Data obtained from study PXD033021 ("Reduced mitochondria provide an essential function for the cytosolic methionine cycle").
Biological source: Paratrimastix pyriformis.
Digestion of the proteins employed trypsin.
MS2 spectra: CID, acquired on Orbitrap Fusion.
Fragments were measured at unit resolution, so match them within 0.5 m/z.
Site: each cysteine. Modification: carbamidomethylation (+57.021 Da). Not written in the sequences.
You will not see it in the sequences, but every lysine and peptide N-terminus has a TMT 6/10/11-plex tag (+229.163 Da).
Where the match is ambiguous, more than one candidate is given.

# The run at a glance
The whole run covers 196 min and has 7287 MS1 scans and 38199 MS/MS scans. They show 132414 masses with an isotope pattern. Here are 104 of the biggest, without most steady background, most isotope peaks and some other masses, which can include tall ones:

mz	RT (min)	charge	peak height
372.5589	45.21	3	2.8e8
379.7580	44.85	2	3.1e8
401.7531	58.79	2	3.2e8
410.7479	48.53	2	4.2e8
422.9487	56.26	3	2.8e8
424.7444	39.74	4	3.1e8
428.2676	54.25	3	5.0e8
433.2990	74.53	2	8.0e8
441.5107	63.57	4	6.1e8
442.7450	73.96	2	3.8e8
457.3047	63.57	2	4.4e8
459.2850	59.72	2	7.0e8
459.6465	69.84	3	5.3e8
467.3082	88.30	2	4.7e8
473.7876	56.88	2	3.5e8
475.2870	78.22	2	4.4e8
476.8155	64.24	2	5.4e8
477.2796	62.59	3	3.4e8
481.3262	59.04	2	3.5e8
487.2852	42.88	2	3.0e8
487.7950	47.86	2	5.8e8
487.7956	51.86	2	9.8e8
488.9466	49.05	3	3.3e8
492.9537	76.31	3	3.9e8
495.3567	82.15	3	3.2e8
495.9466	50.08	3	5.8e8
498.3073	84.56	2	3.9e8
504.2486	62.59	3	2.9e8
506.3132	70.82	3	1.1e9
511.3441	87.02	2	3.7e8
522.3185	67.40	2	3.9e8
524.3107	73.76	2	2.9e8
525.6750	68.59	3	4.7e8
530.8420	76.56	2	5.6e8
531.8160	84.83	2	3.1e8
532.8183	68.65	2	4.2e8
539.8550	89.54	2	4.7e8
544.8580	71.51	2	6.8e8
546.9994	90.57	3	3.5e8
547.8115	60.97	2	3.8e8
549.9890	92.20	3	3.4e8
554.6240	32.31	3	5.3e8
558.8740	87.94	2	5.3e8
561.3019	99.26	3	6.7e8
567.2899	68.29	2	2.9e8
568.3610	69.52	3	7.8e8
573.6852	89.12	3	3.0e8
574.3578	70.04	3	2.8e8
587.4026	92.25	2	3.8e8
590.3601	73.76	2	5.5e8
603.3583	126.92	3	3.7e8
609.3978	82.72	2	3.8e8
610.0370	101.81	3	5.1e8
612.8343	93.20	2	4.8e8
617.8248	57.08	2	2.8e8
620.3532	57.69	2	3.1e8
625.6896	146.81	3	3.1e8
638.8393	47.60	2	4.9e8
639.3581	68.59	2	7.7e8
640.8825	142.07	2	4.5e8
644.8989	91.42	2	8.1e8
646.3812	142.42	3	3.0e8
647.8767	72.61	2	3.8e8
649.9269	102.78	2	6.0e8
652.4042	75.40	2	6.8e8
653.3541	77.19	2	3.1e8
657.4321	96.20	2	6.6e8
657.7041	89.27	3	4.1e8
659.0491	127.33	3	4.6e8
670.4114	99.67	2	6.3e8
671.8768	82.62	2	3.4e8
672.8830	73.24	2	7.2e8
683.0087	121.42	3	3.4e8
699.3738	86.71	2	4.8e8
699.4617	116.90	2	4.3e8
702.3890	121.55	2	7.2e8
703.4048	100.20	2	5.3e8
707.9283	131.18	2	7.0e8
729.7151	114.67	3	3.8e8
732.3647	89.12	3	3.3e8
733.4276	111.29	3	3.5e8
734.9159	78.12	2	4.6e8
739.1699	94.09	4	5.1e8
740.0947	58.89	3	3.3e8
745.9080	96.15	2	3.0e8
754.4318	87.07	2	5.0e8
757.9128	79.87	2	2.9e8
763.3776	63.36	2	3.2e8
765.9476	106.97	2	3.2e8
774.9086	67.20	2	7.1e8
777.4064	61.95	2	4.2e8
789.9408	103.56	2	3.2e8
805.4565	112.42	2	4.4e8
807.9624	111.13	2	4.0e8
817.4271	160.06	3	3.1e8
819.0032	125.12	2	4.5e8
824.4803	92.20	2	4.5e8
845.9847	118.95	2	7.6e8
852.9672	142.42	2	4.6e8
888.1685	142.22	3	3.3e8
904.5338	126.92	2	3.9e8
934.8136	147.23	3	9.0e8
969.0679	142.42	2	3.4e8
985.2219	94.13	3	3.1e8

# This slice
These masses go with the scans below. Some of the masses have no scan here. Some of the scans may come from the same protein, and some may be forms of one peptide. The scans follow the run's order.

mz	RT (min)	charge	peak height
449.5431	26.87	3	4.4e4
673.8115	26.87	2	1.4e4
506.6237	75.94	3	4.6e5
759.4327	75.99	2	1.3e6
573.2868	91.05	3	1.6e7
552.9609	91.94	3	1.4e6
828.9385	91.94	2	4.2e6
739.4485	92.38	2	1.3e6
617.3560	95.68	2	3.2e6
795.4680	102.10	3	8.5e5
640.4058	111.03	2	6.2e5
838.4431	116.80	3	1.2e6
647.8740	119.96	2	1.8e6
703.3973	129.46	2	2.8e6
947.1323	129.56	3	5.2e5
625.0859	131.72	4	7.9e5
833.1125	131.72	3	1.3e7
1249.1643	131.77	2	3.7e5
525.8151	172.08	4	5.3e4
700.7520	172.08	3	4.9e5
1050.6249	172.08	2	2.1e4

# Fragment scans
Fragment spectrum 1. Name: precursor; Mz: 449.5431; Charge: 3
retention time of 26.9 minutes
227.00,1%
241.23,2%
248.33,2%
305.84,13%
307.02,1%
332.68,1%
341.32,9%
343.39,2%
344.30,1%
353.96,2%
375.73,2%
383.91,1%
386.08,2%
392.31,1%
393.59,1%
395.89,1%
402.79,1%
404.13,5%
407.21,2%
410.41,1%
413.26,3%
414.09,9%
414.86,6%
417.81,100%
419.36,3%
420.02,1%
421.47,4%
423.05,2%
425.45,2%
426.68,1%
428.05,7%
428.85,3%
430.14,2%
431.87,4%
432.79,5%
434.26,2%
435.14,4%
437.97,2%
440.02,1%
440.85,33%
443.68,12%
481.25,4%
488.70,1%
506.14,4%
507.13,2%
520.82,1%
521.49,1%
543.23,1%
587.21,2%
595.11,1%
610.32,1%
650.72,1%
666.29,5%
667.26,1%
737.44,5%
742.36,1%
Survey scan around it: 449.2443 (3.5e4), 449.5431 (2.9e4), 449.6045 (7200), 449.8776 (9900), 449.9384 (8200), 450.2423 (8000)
Likeliest peptide: NHEACAEMR 99%
Protein: non-specific serine/threonine protein kinase (PAPYR_3379, A0ABQ8UMF5)
Peak assignments: b3++ 305.84 | b4++ 341.32 | y3+ 435.14 | p-H2O+++ 443.68 | b2+ 481.25 | y4+ 506.14 | y5+ 666.29 | y5+ 13C 667.26 | y6+ 737.44

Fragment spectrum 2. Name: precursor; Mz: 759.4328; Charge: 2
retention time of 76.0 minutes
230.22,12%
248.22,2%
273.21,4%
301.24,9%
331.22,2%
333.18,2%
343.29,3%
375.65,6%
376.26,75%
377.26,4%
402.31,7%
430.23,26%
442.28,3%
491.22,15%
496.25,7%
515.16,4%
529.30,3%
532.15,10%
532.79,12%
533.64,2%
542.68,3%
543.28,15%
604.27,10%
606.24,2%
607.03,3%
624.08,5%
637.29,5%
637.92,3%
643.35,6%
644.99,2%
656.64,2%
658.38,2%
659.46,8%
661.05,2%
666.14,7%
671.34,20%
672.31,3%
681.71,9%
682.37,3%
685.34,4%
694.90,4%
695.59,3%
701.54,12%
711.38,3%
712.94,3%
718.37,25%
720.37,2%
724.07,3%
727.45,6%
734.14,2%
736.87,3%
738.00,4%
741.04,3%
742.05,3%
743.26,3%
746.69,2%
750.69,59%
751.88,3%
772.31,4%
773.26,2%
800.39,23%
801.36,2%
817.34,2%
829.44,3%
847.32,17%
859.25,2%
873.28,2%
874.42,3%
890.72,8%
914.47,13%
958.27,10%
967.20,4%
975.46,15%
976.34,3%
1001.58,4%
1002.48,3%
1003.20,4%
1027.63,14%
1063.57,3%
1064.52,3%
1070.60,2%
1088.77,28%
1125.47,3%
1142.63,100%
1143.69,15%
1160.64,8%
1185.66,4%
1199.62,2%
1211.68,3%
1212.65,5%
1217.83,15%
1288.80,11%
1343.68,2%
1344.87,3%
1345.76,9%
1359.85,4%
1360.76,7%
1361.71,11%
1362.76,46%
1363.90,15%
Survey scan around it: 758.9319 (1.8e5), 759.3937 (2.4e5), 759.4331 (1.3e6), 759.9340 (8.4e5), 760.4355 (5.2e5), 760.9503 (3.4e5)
Likeliest peptide: AELQENLDK 99%
Protein: 26S proteasome regulatory subunit 6A (PAPYR_2839, A0ABQ8USB8)
Peak assignments: a1+ 273.21 | b1+ 301.24 | y1+ 376.26 | y1+ 13C 377.26 | a2+ 402.31 | b2+ 430.23 | y2+ 491.22 | b3+ 543.28 | y3+ 604.27 | a4+ 643.35 | b4+ 671.34 | b4+ 13C 672.31 | y4+ 718.37 | p-H2O++ 750.69 | b5+ 800.39 | b5+ 13C 801.36 | y5-H2O+ 829.44 | y5+ 847.32 | b6+ 914.47 | y6+ 975.46 | y6+ 13C 976.34 | b7+ 1027.63 | y7-H2O+ 1070.60 | b8-NH3+ 1125.47 | b8+ 1142.63 | b8+ 13C 1143.69 | y8-H2O+ 1199.62

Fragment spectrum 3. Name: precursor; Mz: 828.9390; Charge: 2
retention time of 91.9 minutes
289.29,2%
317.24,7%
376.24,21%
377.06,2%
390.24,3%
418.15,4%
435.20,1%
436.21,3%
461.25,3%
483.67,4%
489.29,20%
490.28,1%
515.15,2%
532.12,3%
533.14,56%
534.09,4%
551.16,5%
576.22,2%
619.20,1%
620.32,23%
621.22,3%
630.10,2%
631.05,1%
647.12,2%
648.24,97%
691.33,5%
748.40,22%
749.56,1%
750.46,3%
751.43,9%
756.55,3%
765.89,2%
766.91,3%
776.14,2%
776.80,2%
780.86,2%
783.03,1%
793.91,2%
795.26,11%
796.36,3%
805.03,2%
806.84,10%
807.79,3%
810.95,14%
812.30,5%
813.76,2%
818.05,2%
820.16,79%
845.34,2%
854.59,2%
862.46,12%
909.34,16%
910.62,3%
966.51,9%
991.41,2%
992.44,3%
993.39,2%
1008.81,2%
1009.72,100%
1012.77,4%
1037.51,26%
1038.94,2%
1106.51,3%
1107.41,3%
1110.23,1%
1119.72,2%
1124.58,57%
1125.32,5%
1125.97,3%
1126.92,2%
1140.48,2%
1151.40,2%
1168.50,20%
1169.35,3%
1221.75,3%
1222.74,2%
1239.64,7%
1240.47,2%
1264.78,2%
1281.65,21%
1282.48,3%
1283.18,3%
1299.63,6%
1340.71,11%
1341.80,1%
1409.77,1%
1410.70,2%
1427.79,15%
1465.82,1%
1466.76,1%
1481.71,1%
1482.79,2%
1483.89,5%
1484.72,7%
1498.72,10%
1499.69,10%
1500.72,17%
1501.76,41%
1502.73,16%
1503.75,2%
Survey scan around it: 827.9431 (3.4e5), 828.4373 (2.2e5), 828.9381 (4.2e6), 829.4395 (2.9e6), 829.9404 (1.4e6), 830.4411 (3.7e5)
Likeliest peptide: STDDFNGAMLK 99%
Protein: 26S proteasome regulatory subunit 6A (PAPYR_2839, A0ABQ8USB8)
Peak assignments: b1+ 317.24 | y1+ 376.24 | y1+ 13C 377.06 | a2+ 390.24 | b2+ 418.15 | y2+ 489.29 | y2+ 13C 490.28 | b3-H2O+ 515.15 | b3+ 533.14 | b3+ 13C 534.09 | y3+ or a4+ 620.32 | b4+ 648.24 | y4+ 691.33 | y5+ 748.40 | y5+ 13C 749.56 | b5+ 795.26 | b5+ 13C 796.36 | p-H2O++ 820.16 | y6-NH3+ 845.34 | y6+ 862.46 | b6+ 909.34 | b7+ 966.51 | y7-NH3+ 992.44 | y7-NH3+ 13C 993.39 | y7+ 1009.72 | b8+ 1037.51 | y8-H2O+ 1106.51 | y8+ 1124.58 | b9-NH3+ 1151.40 | b9+ 1168.50 | b9+ 13C 1169.35 | y9+ 1239.64 | y9+ 13C 1240.47 | b10+ 1281.65 | b10+ 13C 1282.48 | y10+ 1340.71 | y10+ 13C 1341.80

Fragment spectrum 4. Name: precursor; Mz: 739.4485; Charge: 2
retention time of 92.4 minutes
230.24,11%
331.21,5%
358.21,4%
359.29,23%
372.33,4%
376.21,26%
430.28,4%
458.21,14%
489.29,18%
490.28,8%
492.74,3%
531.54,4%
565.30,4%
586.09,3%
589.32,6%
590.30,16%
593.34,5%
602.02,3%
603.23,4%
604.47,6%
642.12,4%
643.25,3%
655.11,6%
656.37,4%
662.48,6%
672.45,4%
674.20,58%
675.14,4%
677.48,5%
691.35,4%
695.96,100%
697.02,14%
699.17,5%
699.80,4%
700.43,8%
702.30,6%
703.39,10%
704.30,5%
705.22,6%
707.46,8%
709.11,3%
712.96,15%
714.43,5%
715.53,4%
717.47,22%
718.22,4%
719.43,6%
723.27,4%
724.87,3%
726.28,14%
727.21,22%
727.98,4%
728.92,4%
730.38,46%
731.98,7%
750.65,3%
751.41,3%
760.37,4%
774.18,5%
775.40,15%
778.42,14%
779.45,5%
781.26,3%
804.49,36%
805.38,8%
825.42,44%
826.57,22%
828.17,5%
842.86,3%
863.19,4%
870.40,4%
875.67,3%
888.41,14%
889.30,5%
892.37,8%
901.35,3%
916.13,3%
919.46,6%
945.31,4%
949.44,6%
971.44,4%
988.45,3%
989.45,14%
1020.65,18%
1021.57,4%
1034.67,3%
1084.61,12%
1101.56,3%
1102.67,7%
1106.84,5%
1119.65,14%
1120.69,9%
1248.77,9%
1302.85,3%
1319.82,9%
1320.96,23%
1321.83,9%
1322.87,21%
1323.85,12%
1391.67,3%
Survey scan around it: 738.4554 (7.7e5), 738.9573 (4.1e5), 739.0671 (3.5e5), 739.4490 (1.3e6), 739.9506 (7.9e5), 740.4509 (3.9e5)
Likeliest peptide: EVTDTLTIK 99%
Protein: Heat shock protein 40 (PAPYR_1855, A0ABQ8USC3)
Peak assignments: a1+ 331.21 | y1-H2O+ 358.21 | b1+ 359.29 | y1+ 376.21 | a2+ 430.28 | b2+ 458.21 | y2+ 489.29 | y2+ 13C 490.28 | y3+ 590.30 | b4-H2O+ 656.37 | b4+ 674.20 | b4+ 13C 675.14 | y4+ 703.39 | y4+ 13C 704.30 | p-H2O++ 730.38 | b5+ 775.40 | y5+ 804.49 | y5+ 13C 805.38 | b6-H2O+ 870.40 | b6+ 888.41 | b6+ 13C 889.30 | y6+ 919.46 | b7-H2O+ 971.44 | b7+ 989.45 | y7+ 1020.65 | y7+ 13C 1021.57 | b8-H2O+ 1084.61 | y8-H2O+ 1101.56 | y8+ 1119.65 | y8+ 13C 1120.69

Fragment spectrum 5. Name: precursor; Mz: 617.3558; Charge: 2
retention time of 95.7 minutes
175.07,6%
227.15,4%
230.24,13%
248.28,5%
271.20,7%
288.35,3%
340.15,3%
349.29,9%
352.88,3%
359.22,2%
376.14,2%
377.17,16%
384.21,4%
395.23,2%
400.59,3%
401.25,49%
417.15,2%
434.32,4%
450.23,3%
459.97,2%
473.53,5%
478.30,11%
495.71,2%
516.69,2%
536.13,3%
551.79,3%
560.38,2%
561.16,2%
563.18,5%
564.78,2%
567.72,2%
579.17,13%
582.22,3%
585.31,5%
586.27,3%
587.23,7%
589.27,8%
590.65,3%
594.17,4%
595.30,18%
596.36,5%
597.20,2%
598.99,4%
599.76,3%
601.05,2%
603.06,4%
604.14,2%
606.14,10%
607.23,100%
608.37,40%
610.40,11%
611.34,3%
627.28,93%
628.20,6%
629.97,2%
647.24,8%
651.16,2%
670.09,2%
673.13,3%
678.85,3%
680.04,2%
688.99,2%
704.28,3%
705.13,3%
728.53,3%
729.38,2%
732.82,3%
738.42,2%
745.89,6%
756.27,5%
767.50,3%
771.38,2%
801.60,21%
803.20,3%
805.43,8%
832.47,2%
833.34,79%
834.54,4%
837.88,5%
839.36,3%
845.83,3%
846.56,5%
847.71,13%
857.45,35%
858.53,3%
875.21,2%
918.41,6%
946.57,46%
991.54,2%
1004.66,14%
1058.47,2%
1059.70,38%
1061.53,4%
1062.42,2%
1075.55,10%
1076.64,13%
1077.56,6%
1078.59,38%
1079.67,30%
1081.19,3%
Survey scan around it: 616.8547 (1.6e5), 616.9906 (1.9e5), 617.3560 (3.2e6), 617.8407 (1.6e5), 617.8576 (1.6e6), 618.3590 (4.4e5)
Likeliest peptide: FTEPEILR 99%
Protein: ATP-dependent RNA helicase DEAH13 (PAPYR_4964, A0ABQ8UIW9)
Peak assignments: y1+ 175.07 | a1+ 349.29 | b1+ 377.17 | y3-NH3+ 384.21 | y3+ 401.25 | a2+ 450.23 | b2+ 478.30 | a3+ 579.17 | b3-H2O+ 589.27 | b3+ 607.23 | y5-NH3+ 610.40 | y5-NH3+ 13C 611.34 | y5+ 627.28 | y5+ 13C 628.20 | b4+ 704.28 | y6-H2O+ 738.42 | a5+ 805.43 | b5+ 833.34 | b5+ 13C 834.54 | y7-H2O+ 839.36 | y7+ 857.45 | y7+ 13C 858.53 | b6+ 946.57 | b7+ 1059.70

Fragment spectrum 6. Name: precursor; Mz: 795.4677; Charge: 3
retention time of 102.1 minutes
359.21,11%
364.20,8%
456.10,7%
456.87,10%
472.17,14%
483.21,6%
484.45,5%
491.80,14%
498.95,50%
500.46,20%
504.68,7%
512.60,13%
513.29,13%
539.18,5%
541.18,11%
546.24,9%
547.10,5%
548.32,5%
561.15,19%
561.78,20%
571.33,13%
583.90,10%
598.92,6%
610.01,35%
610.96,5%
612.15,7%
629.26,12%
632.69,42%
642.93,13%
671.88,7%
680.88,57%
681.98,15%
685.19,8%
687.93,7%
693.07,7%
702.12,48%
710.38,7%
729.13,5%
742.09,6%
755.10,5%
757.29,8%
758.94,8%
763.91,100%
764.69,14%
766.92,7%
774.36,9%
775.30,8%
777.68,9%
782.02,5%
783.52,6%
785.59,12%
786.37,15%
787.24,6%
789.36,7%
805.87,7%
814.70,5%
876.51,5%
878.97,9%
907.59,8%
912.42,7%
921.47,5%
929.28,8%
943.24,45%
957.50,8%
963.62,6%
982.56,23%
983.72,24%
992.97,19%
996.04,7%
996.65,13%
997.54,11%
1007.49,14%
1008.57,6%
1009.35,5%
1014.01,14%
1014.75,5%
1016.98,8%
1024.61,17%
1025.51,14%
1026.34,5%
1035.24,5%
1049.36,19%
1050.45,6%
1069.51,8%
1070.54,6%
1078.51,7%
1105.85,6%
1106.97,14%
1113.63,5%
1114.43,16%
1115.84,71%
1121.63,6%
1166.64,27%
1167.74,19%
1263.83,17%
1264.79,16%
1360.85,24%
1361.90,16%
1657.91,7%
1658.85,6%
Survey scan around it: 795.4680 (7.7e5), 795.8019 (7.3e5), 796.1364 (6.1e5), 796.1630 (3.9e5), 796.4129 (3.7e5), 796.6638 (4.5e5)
Likeliest peptide: ELVRPSLPPPSPQQEVLLR 99%
Protein: ATP-dependent RNA helicase DEAH13 (PAPYR_4964, A0ABQ8UIW9)
Peak assignments: b1+ 359.21 | b2+ 472.17 | y8++ 491.80 | y4+ 500.46 | b8++ 561.78 | b3+ 571.33 | y10++ 583.90 | b9++ 610.01 | y5+ 629.26 | y11++ 632.69 | y12++ 680.88 | b11++ 702.12 | b4-NH3+ 710.38 | y6+ 757.29 | b13++ 814.70 | b14++ 878.97 | y16++ 907.59 | b15++ 943.24 | y17++ 957.50 | y8+ 982.56 | b16-H2O++ 983.72 | b16++ 992.97 | a7+ 996.65 | y18++ 1014.01 | b7+ 1024.61 | b17++ 1049.36 | y9+ 1069.51 | y9+ 13C 1070.54 | b18++ 1105.85 | b8+ 1121.63 | y10+ 1166.64 | y10+ 13C 1167.74 | y11+ 1263.83 | y11+ 13C 1264.79 | y12+ 1360.85 | y12+ 13C 1361.90 | y15+ 1657.91 | y15+ 13C 1658.85

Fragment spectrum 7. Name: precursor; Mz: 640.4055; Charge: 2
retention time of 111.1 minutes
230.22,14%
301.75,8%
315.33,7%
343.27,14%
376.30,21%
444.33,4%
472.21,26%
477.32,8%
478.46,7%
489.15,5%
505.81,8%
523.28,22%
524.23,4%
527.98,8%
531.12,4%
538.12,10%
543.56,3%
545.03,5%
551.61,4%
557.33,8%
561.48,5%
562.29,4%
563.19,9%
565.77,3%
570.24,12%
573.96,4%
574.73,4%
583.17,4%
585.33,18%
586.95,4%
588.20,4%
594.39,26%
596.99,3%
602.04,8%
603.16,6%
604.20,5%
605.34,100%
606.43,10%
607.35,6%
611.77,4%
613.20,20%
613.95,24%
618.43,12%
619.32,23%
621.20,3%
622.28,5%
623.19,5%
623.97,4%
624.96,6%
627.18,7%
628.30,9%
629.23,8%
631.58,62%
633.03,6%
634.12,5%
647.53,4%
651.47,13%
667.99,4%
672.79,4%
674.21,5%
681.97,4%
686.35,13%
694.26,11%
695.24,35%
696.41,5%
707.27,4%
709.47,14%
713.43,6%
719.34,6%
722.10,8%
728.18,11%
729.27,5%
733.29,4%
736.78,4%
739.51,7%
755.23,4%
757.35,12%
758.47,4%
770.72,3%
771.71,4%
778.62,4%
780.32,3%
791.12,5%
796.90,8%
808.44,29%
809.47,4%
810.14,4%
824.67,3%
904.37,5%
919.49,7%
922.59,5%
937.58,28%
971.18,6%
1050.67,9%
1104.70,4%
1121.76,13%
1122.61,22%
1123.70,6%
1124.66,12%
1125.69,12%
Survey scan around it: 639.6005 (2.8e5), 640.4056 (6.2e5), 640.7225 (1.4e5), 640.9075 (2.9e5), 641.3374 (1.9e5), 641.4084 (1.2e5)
Likeliest peptide: LELTAFK 99%
Protein: Uncharacterized protein (PAPYR_8693, A0ABQ8UH72)
Peak assignments: b1+ 343.27 | y1+ 376.30 | a2+ 444.33 | b2+ 472.21 | y2+ 523.28 | y2+ 13C 524.23 | a3+ 557.33 | b3+ 585.33 | y3+ 594.39 | p-H2O++ 631.58 | b4+ 686.35 | y4+ 695.24 | y4+ 13C 696.41 | b5+ 757.35 | b5+ 13C 758.47 | y5+ 808.44 | y5+ 13C 809.47 | y6-H2O+ 919.49 | y6+ 937.58

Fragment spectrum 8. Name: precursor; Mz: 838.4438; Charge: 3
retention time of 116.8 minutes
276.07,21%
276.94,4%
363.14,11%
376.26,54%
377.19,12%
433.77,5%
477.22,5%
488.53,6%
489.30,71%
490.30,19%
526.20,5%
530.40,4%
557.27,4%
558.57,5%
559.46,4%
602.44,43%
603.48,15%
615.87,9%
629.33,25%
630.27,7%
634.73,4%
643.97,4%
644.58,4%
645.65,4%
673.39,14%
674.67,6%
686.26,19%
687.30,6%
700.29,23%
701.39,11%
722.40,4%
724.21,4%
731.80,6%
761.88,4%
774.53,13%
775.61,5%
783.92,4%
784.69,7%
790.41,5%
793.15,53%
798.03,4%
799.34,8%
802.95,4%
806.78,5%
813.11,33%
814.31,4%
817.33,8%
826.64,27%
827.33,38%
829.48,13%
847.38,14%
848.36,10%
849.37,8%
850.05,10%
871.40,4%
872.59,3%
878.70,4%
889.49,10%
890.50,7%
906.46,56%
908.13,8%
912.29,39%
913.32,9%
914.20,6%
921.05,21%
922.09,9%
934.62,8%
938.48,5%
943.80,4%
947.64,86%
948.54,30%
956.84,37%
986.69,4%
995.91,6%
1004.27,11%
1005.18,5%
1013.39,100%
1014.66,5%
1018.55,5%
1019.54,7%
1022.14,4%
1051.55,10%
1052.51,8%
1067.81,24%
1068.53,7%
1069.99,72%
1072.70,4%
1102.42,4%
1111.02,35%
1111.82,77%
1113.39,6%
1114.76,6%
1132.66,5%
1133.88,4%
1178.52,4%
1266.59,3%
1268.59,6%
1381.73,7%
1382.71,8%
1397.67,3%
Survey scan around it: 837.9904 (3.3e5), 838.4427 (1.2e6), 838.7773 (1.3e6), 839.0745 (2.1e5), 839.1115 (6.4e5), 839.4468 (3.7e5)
Likeliest peptide: AQTVAFGM[Oxidation]GCLNEDTAILK 99%
Protein: P protein (PAPYR_6543, A0ABQ8UK75)
Peak assignments: y1+ 376.26 | y1+ 13C 377.19 | y2+ 489.30 | y2+ 13C 490.30 | b3+ 530.40 | y3+ 602.44 | y3+ 13C 603.48 | b4+ 629.33 | b4+ 13C 630.27 | b10++ 634.73 | y4+ 673.39 | b5+ 700.29 | b5+ 13C 701.39 | y11++ 731.80 | y5+ 774.53 | y5+ 13C 775.61 | b13++ 813.11 | b6-H2O+ 829.48 | b6+ 847.38 | b6+ 13C 848.36 | y6+ 889.49 | y6+ 13C 890.50 | b15++ 921.05 | b16-H2O++ 947.64 | b16++ 956.84 | b17++ 1013.39 | y7+ 1018.55 | b8+ 1051.55 | b18++ 1069.99 | y8+ 1132.66 | b10+ 1268.59 | b11+ 1381.73

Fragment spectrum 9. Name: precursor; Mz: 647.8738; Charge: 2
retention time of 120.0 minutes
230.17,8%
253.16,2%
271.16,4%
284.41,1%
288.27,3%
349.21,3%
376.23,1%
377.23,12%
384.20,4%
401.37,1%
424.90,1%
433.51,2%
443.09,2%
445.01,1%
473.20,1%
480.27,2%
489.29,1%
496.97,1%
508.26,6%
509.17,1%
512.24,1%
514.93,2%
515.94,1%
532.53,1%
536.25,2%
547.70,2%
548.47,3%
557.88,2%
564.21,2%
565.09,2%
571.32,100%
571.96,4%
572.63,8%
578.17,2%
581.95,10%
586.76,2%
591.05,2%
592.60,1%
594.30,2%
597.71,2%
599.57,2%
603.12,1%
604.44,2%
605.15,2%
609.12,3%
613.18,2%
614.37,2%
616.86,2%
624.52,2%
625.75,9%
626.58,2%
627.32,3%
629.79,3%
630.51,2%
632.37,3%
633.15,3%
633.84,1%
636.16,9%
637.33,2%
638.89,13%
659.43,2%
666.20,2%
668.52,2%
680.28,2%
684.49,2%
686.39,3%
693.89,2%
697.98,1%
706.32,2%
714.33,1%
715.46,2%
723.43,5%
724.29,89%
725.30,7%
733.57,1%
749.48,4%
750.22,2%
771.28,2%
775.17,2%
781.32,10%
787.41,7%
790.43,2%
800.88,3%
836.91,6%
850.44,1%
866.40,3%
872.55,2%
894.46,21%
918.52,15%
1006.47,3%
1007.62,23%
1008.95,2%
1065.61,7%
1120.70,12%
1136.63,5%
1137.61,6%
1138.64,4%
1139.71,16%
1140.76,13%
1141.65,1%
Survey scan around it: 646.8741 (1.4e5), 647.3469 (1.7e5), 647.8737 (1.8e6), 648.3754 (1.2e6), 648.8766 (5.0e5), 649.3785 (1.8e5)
Likeliest peptide: FMTDGILLR 99%
Protein: ATP-dependent RNA helicase DEAH13 (PAPYR_4964, A0ABQ8UIW9)
Peak assignments: y2-NH3+ 271.16 | y2+ 288.27 | a1+ 349.21 | b1+ 377.23 | y3-NH3+ 384.20 | a2+ 480.27 | b2+ 508.26 | b2+ 13C 509.17 | y5+ 571.32 | p-H2O++ 638.89 | y6+ 686.39 | b4-H2O+ 706.32 | b4+ 724.29 | b4+ 13C 725.30 | b5+ 781.32 | y7+ 787.41 | b6+ 894.46 | y8+ 918.52 | b7+ 1007.62 | b8+ 1120.70

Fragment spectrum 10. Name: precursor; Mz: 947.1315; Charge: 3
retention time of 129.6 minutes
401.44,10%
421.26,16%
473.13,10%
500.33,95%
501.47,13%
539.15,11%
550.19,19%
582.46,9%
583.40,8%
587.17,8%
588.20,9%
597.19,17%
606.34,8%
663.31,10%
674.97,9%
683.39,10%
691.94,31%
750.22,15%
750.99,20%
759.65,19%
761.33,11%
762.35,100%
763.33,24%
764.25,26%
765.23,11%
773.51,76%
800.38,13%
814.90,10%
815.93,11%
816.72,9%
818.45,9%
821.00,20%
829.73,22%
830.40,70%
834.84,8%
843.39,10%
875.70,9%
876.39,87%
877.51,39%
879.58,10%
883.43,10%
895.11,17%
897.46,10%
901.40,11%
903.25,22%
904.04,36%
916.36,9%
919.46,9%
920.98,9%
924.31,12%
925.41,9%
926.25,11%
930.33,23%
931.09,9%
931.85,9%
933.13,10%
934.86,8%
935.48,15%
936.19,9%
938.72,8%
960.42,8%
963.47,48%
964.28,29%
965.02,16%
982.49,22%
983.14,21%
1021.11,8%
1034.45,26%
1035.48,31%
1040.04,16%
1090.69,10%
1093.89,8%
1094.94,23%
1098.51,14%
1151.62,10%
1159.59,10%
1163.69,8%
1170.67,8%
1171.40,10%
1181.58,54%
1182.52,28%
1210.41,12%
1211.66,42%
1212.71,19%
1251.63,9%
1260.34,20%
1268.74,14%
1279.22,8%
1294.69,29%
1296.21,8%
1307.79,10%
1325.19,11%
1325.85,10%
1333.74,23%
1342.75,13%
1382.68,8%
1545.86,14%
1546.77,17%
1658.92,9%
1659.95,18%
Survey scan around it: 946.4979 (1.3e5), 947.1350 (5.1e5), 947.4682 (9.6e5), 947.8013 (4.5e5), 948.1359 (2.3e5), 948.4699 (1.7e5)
Likeliest peptide: NGVPDGNGGTIGGGYIFASNPDEVFR 99%
Protein: Heat shock protein 40 (PAPYR_1855, A0ABQ8USC3)
Peak assignments: y3+ 421.26 | b3+ 500.33 | b3+ 13C 501.47 | b11++ 606.34 | b13++ 663.31 | b14++ 691.94 | y6+ 762.35 | y6+ 13C 763.33 | b15++ 773.51 | y15++ 814.90 | b16++ 830.40 | y7+ 876.39 | y7+ 13C 877.51 | b7+ 883.43 | y8+ 963.47 | y8+ 13C 964.28 | b19++ 982.49 | y9+ 1034.45 | b10+ 1098.51 | y10-H2O+ 1163.69 | y23++ 1170.67 | y10+ 1181.58 | y10+ 13C 1182.52 | b11+ 1211.66 | b11+ 13C 1212.71 | b12-NH3+ 1251.63 | b12+ 1268.74 | y11+ 1294.69 | b14+ 1382.68 | b15+ 1545.86 | b16+ 1658.92

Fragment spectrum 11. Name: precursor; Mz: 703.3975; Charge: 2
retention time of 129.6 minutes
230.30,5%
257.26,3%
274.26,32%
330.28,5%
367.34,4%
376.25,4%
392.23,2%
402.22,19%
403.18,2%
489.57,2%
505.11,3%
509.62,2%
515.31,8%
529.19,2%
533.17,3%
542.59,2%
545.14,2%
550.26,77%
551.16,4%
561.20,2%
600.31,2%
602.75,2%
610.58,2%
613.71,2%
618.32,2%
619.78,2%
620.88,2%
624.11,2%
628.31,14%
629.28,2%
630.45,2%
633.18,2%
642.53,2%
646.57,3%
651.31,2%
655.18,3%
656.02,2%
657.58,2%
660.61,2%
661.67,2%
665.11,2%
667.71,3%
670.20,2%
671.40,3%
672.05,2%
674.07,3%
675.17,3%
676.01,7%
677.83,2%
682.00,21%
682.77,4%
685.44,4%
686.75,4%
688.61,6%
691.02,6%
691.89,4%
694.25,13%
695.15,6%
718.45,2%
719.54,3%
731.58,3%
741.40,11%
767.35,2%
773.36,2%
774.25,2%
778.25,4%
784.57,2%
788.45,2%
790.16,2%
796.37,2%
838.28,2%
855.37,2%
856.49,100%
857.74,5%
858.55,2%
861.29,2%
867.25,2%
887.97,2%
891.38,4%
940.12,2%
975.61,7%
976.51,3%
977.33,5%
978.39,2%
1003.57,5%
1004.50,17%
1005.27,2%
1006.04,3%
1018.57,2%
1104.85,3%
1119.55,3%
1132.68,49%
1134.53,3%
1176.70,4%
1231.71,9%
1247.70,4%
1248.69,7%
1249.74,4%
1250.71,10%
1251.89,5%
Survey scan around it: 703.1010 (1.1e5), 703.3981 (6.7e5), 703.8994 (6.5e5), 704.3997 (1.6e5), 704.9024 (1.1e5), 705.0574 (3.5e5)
Likeliest peptide: GDLLIDFEVR 99%
Protein: Heat shock protein 40 (PAPYR_1855, A0ABQ8USC3)
Peak assignments: y2+ 274.26 | b2+ 402.22 | b3+ 515.31 | y4+ 550.26 | y4+ 13C 551.16 | b4+ 628.31 | b4+ 13C 629.28 | p-H2O++ 694.25 | b5+ 741.40 | b6+ 856.49 | a7+ 975.61 | b7+ 1003.57 | y8+ 1004.50 | y9+ 1119.55 | b8+ 1132.68 | b9+ 1231.71

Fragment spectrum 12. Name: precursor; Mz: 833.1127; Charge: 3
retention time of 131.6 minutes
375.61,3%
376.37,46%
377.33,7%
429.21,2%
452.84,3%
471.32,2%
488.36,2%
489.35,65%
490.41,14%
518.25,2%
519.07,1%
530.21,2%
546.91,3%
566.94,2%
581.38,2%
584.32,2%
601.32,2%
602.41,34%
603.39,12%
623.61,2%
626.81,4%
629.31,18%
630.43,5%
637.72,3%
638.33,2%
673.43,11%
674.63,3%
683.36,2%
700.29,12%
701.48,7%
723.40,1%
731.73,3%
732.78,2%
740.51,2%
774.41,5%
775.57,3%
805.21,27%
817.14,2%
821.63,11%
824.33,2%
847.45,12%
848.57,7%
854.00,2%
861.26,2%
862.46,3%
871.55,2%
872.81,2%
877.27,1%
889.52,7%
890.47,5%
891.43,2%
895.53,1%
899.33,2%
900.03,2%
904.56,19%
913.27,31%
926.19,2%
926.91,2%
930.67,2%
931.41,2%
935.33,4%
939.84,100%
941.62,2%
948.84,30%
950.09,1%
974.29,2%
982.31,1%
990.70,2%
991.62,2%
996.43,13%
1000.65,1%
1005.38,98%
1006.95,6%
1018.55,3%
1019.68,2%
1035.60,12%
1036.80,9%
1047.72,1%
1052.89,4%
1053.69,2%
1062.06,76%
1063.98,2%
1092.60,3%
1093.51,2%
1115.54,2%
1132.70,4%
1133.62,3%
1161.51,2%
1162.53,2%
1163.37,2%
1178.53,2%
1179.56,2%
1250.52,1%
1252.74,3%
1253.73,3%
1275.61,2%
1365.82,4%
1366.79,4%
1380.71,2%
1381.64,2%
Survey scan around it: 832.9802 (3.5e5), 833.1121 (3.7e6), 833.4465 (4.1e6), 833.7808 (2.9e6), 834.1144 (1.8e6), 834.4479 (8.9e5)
Compared with scan 8, this peptide measures about 15.99 Da lighter. Recurring here: that scan's y1+, y2+, y3+, y4+, y5+, y6+, y7+ and y8+. Shifted by that mass, divided by the ion's charge: that scan's b8+ to 1035.60, b10++ to 626.81, b13++ to 805.21, b15++ to 913.27, b16++ to 948.84.
Likeliest peptide: AQTVAFGMGCLNEDTAILK 99%
Protein: P protein (PAPYR_6543, A0ABQ8UK75)
Peak assignments: y1+ 376.37 | y1+ 13C 377.33 | y2+ 489.35 | y2+ 13C 490.41 | b9++ 546.91 | y3+ 602.41 | y3+ 13C 603.39 | b10++ 626.81 | b4+ 629.31 | b4+ 13C 630.43 | y4+ 673.43 | y4+ 13C 674.63 | b5+ 700.29 | b5+ 13C 701.48 | y5+ 774.41 | y5+ 13C 775.57 | b13++ 805.21 | b6+ 847.45 | b6+ 13C 848.57 | b14++ 862.46 | y6+ 889.52 | b7+ 904.56 | b15++ 913.27 | b16++ 948.84 | b17-H2O++ or b17-NH3++ 996.43 | b17++ 1005.38 | y7+ 1018.55 | y7+ 13C 1019.68 | b8+ 1035.60 | b8+ 13C 1036.80 | b9+ 1092.60 | b9+ 13C 1093.51 | y8+ 1132.70 | y8+ 13C 1133.62

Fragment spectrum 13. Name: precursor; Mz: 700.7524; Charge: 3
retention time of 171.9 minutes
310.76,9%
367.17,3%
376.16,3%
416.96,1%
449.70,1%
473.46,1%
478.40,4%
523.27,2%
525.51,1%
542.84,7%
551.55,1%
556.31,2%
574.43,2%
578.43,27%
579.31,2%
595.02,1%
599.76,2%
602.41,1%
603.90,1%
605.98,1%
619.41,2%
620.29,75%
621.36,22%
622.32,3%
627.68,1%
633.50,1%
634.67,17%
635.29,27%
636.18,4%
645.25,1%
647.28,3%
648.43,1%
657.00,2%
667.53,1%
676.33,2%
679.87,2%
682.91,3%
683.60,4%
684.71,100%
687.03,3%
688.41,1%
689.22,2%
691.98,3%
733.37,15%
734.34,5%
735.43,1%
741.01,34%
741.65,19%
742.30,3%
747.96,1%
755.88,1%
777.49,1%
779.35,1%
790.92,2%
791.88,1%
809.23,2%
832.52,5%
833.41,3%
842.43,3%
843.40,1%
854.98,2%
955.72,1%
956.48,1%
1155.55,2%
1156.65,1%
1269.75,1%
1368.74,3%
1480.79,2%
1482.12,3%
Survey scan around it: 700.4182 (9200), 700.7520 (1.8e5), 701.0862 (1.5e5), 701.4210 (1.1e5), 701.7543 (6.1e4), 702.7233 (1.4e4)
Likeliest peptide: QIEELIEAIVLPM[Oxidation]K 99%
Protein: 26S proteasome regulatory subunit 6A (PAPYR_2839, A0ABQ8USB8)
Peak assignments: y3++ 310.76 | y4++ 367.17 | y1+ 376.16 | b7++ 542.84 | b8++ 578.43 | y3+ 620.29 | y3+ 13C 621.36 | b9++ 635.29 | b10++ 684.71 | y4+ 733.37 | y4+ 13C 734.34 | b11++ 741.01 | y5+ 832.52 | b5+ 842.43 | b5+ 13C 843.40

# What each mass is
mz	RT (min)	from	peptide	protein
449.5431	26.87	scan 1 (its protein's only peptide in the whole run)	NHEACAEMR	non-specific serine/threonine protein kinase (A0ABQ8UMF5) (rests on one peptide)
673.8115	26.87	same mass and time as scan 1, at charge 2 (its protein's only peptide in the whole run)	NHEACAEMR	non-specific serine/threonine protein kinase (A0ABQ8UMF5) (rests on one peptide)
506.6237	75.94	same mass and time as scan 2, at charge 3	AELQENLDK	26S proteasome regulatory subunit 6A (A0ABQ8USB8)
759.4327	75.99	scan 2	AELQENLDK	26S proteasome regulatory subunit 6A (A0ABQ8USB8)
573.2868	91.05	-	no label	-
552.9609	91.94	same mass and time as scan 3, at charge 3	STDDFNGAMLK	26S proteasome regulatory subunit 6A (A0ABQ8USB8)
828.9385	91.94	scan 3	STDDFNGAMLK	26S proteasome regulatory subunit 6A (A0ABQ8USB8)
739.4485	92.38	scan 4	EVTDTLTIK	Heat shock protein 40 (A0ABQ8USC3)
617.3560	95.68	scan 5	FTEPEILR	ATP-dependent RNA helicase DEAH13 (A0ABQ8UIW9)
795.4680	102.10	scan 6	ELVRPSLPPPSPQQEVLLR	ATP-dependent RNA helicase DEAH13 (A0ABQ8UIW9)
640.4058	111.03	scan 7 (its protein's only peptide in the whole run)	LELTAFK	Uncharacterized protein (A0ABQ8UH72) (rests on one peptide)
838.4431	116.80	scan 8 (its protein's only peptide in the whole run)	AQTVAFGM[Oxidation]GCLNEDTAILK	P protein (A0ABQ8UK75) (rests on one peptide)
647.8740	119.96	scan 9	FMTDGILLR	ATP-dependent RNA helicase DEAH13 (A0ABQ8UIW9)
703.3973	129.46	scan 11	GDLLIDFEVR	Heat shock protein 40 (A0ABQ8USC3)
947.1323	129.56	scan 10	NGVPDGNGGTIGGGYIFASNPDEVFR	Heat shock protein 40 (A0ABQ8USC3)
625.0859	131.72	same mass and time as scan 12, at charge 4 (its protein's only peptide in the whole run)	AQTVAFGMGCLNEDTAILK	P protein (A0ABQ8UK75) (rests on one peptide)
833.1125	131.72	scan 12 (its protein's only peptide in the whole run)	AQTVAFGMGCLNEDTAILK	P protein (A0ABQ8UK75) (rests on one peptide)
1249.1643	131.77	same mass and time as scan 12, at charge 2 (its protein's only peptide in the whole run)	AQTVAFGMGCLNEDTAILK	P protein (A0ABQ8UK75) (rests on one peptide)
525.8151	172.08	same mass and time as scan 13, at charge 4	QIEELIEAIVLPM[Oxidation]K	26S proteasome regulatory subunit 6A (A0ABQ8USB8)
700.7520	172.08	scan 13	QIEELIEAIVLPM[Oxidation]K	26S proteasome regulatory subunit 6A (A0ABQ8USB8)
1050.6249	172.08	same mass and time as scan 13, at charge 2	QIEELIEAIVLPM[Oxidation]K	26S proteasome regulatory subunit 6A (A0ABQ8USB8)

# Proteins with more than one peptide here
- Scans 2, 3 and 13: 3 peptides of 26S proteasome regulatory subunit 6A (PAPYR_2839, A0ABQ8USB8). These scans cover residues 54-62, 176-189 and 358-368 of its 410 residues.
- Scans 4, 10 and 11: 3 peptides of Heat shock protein 40 (PAPYR_1855, A0ABQ8USC3). These scans cover residues 74-99, 178-186 and 328-337 of its 355 residues.
- Scans 5, 6 and 9: 3 peptides of ATP-dependent RNA helicase DEAH13 (PAPYR_4964, A0ABQ8UIW9). These scans cover residues 260-268, 896-903 and 1235-1253 of its 1332 residues.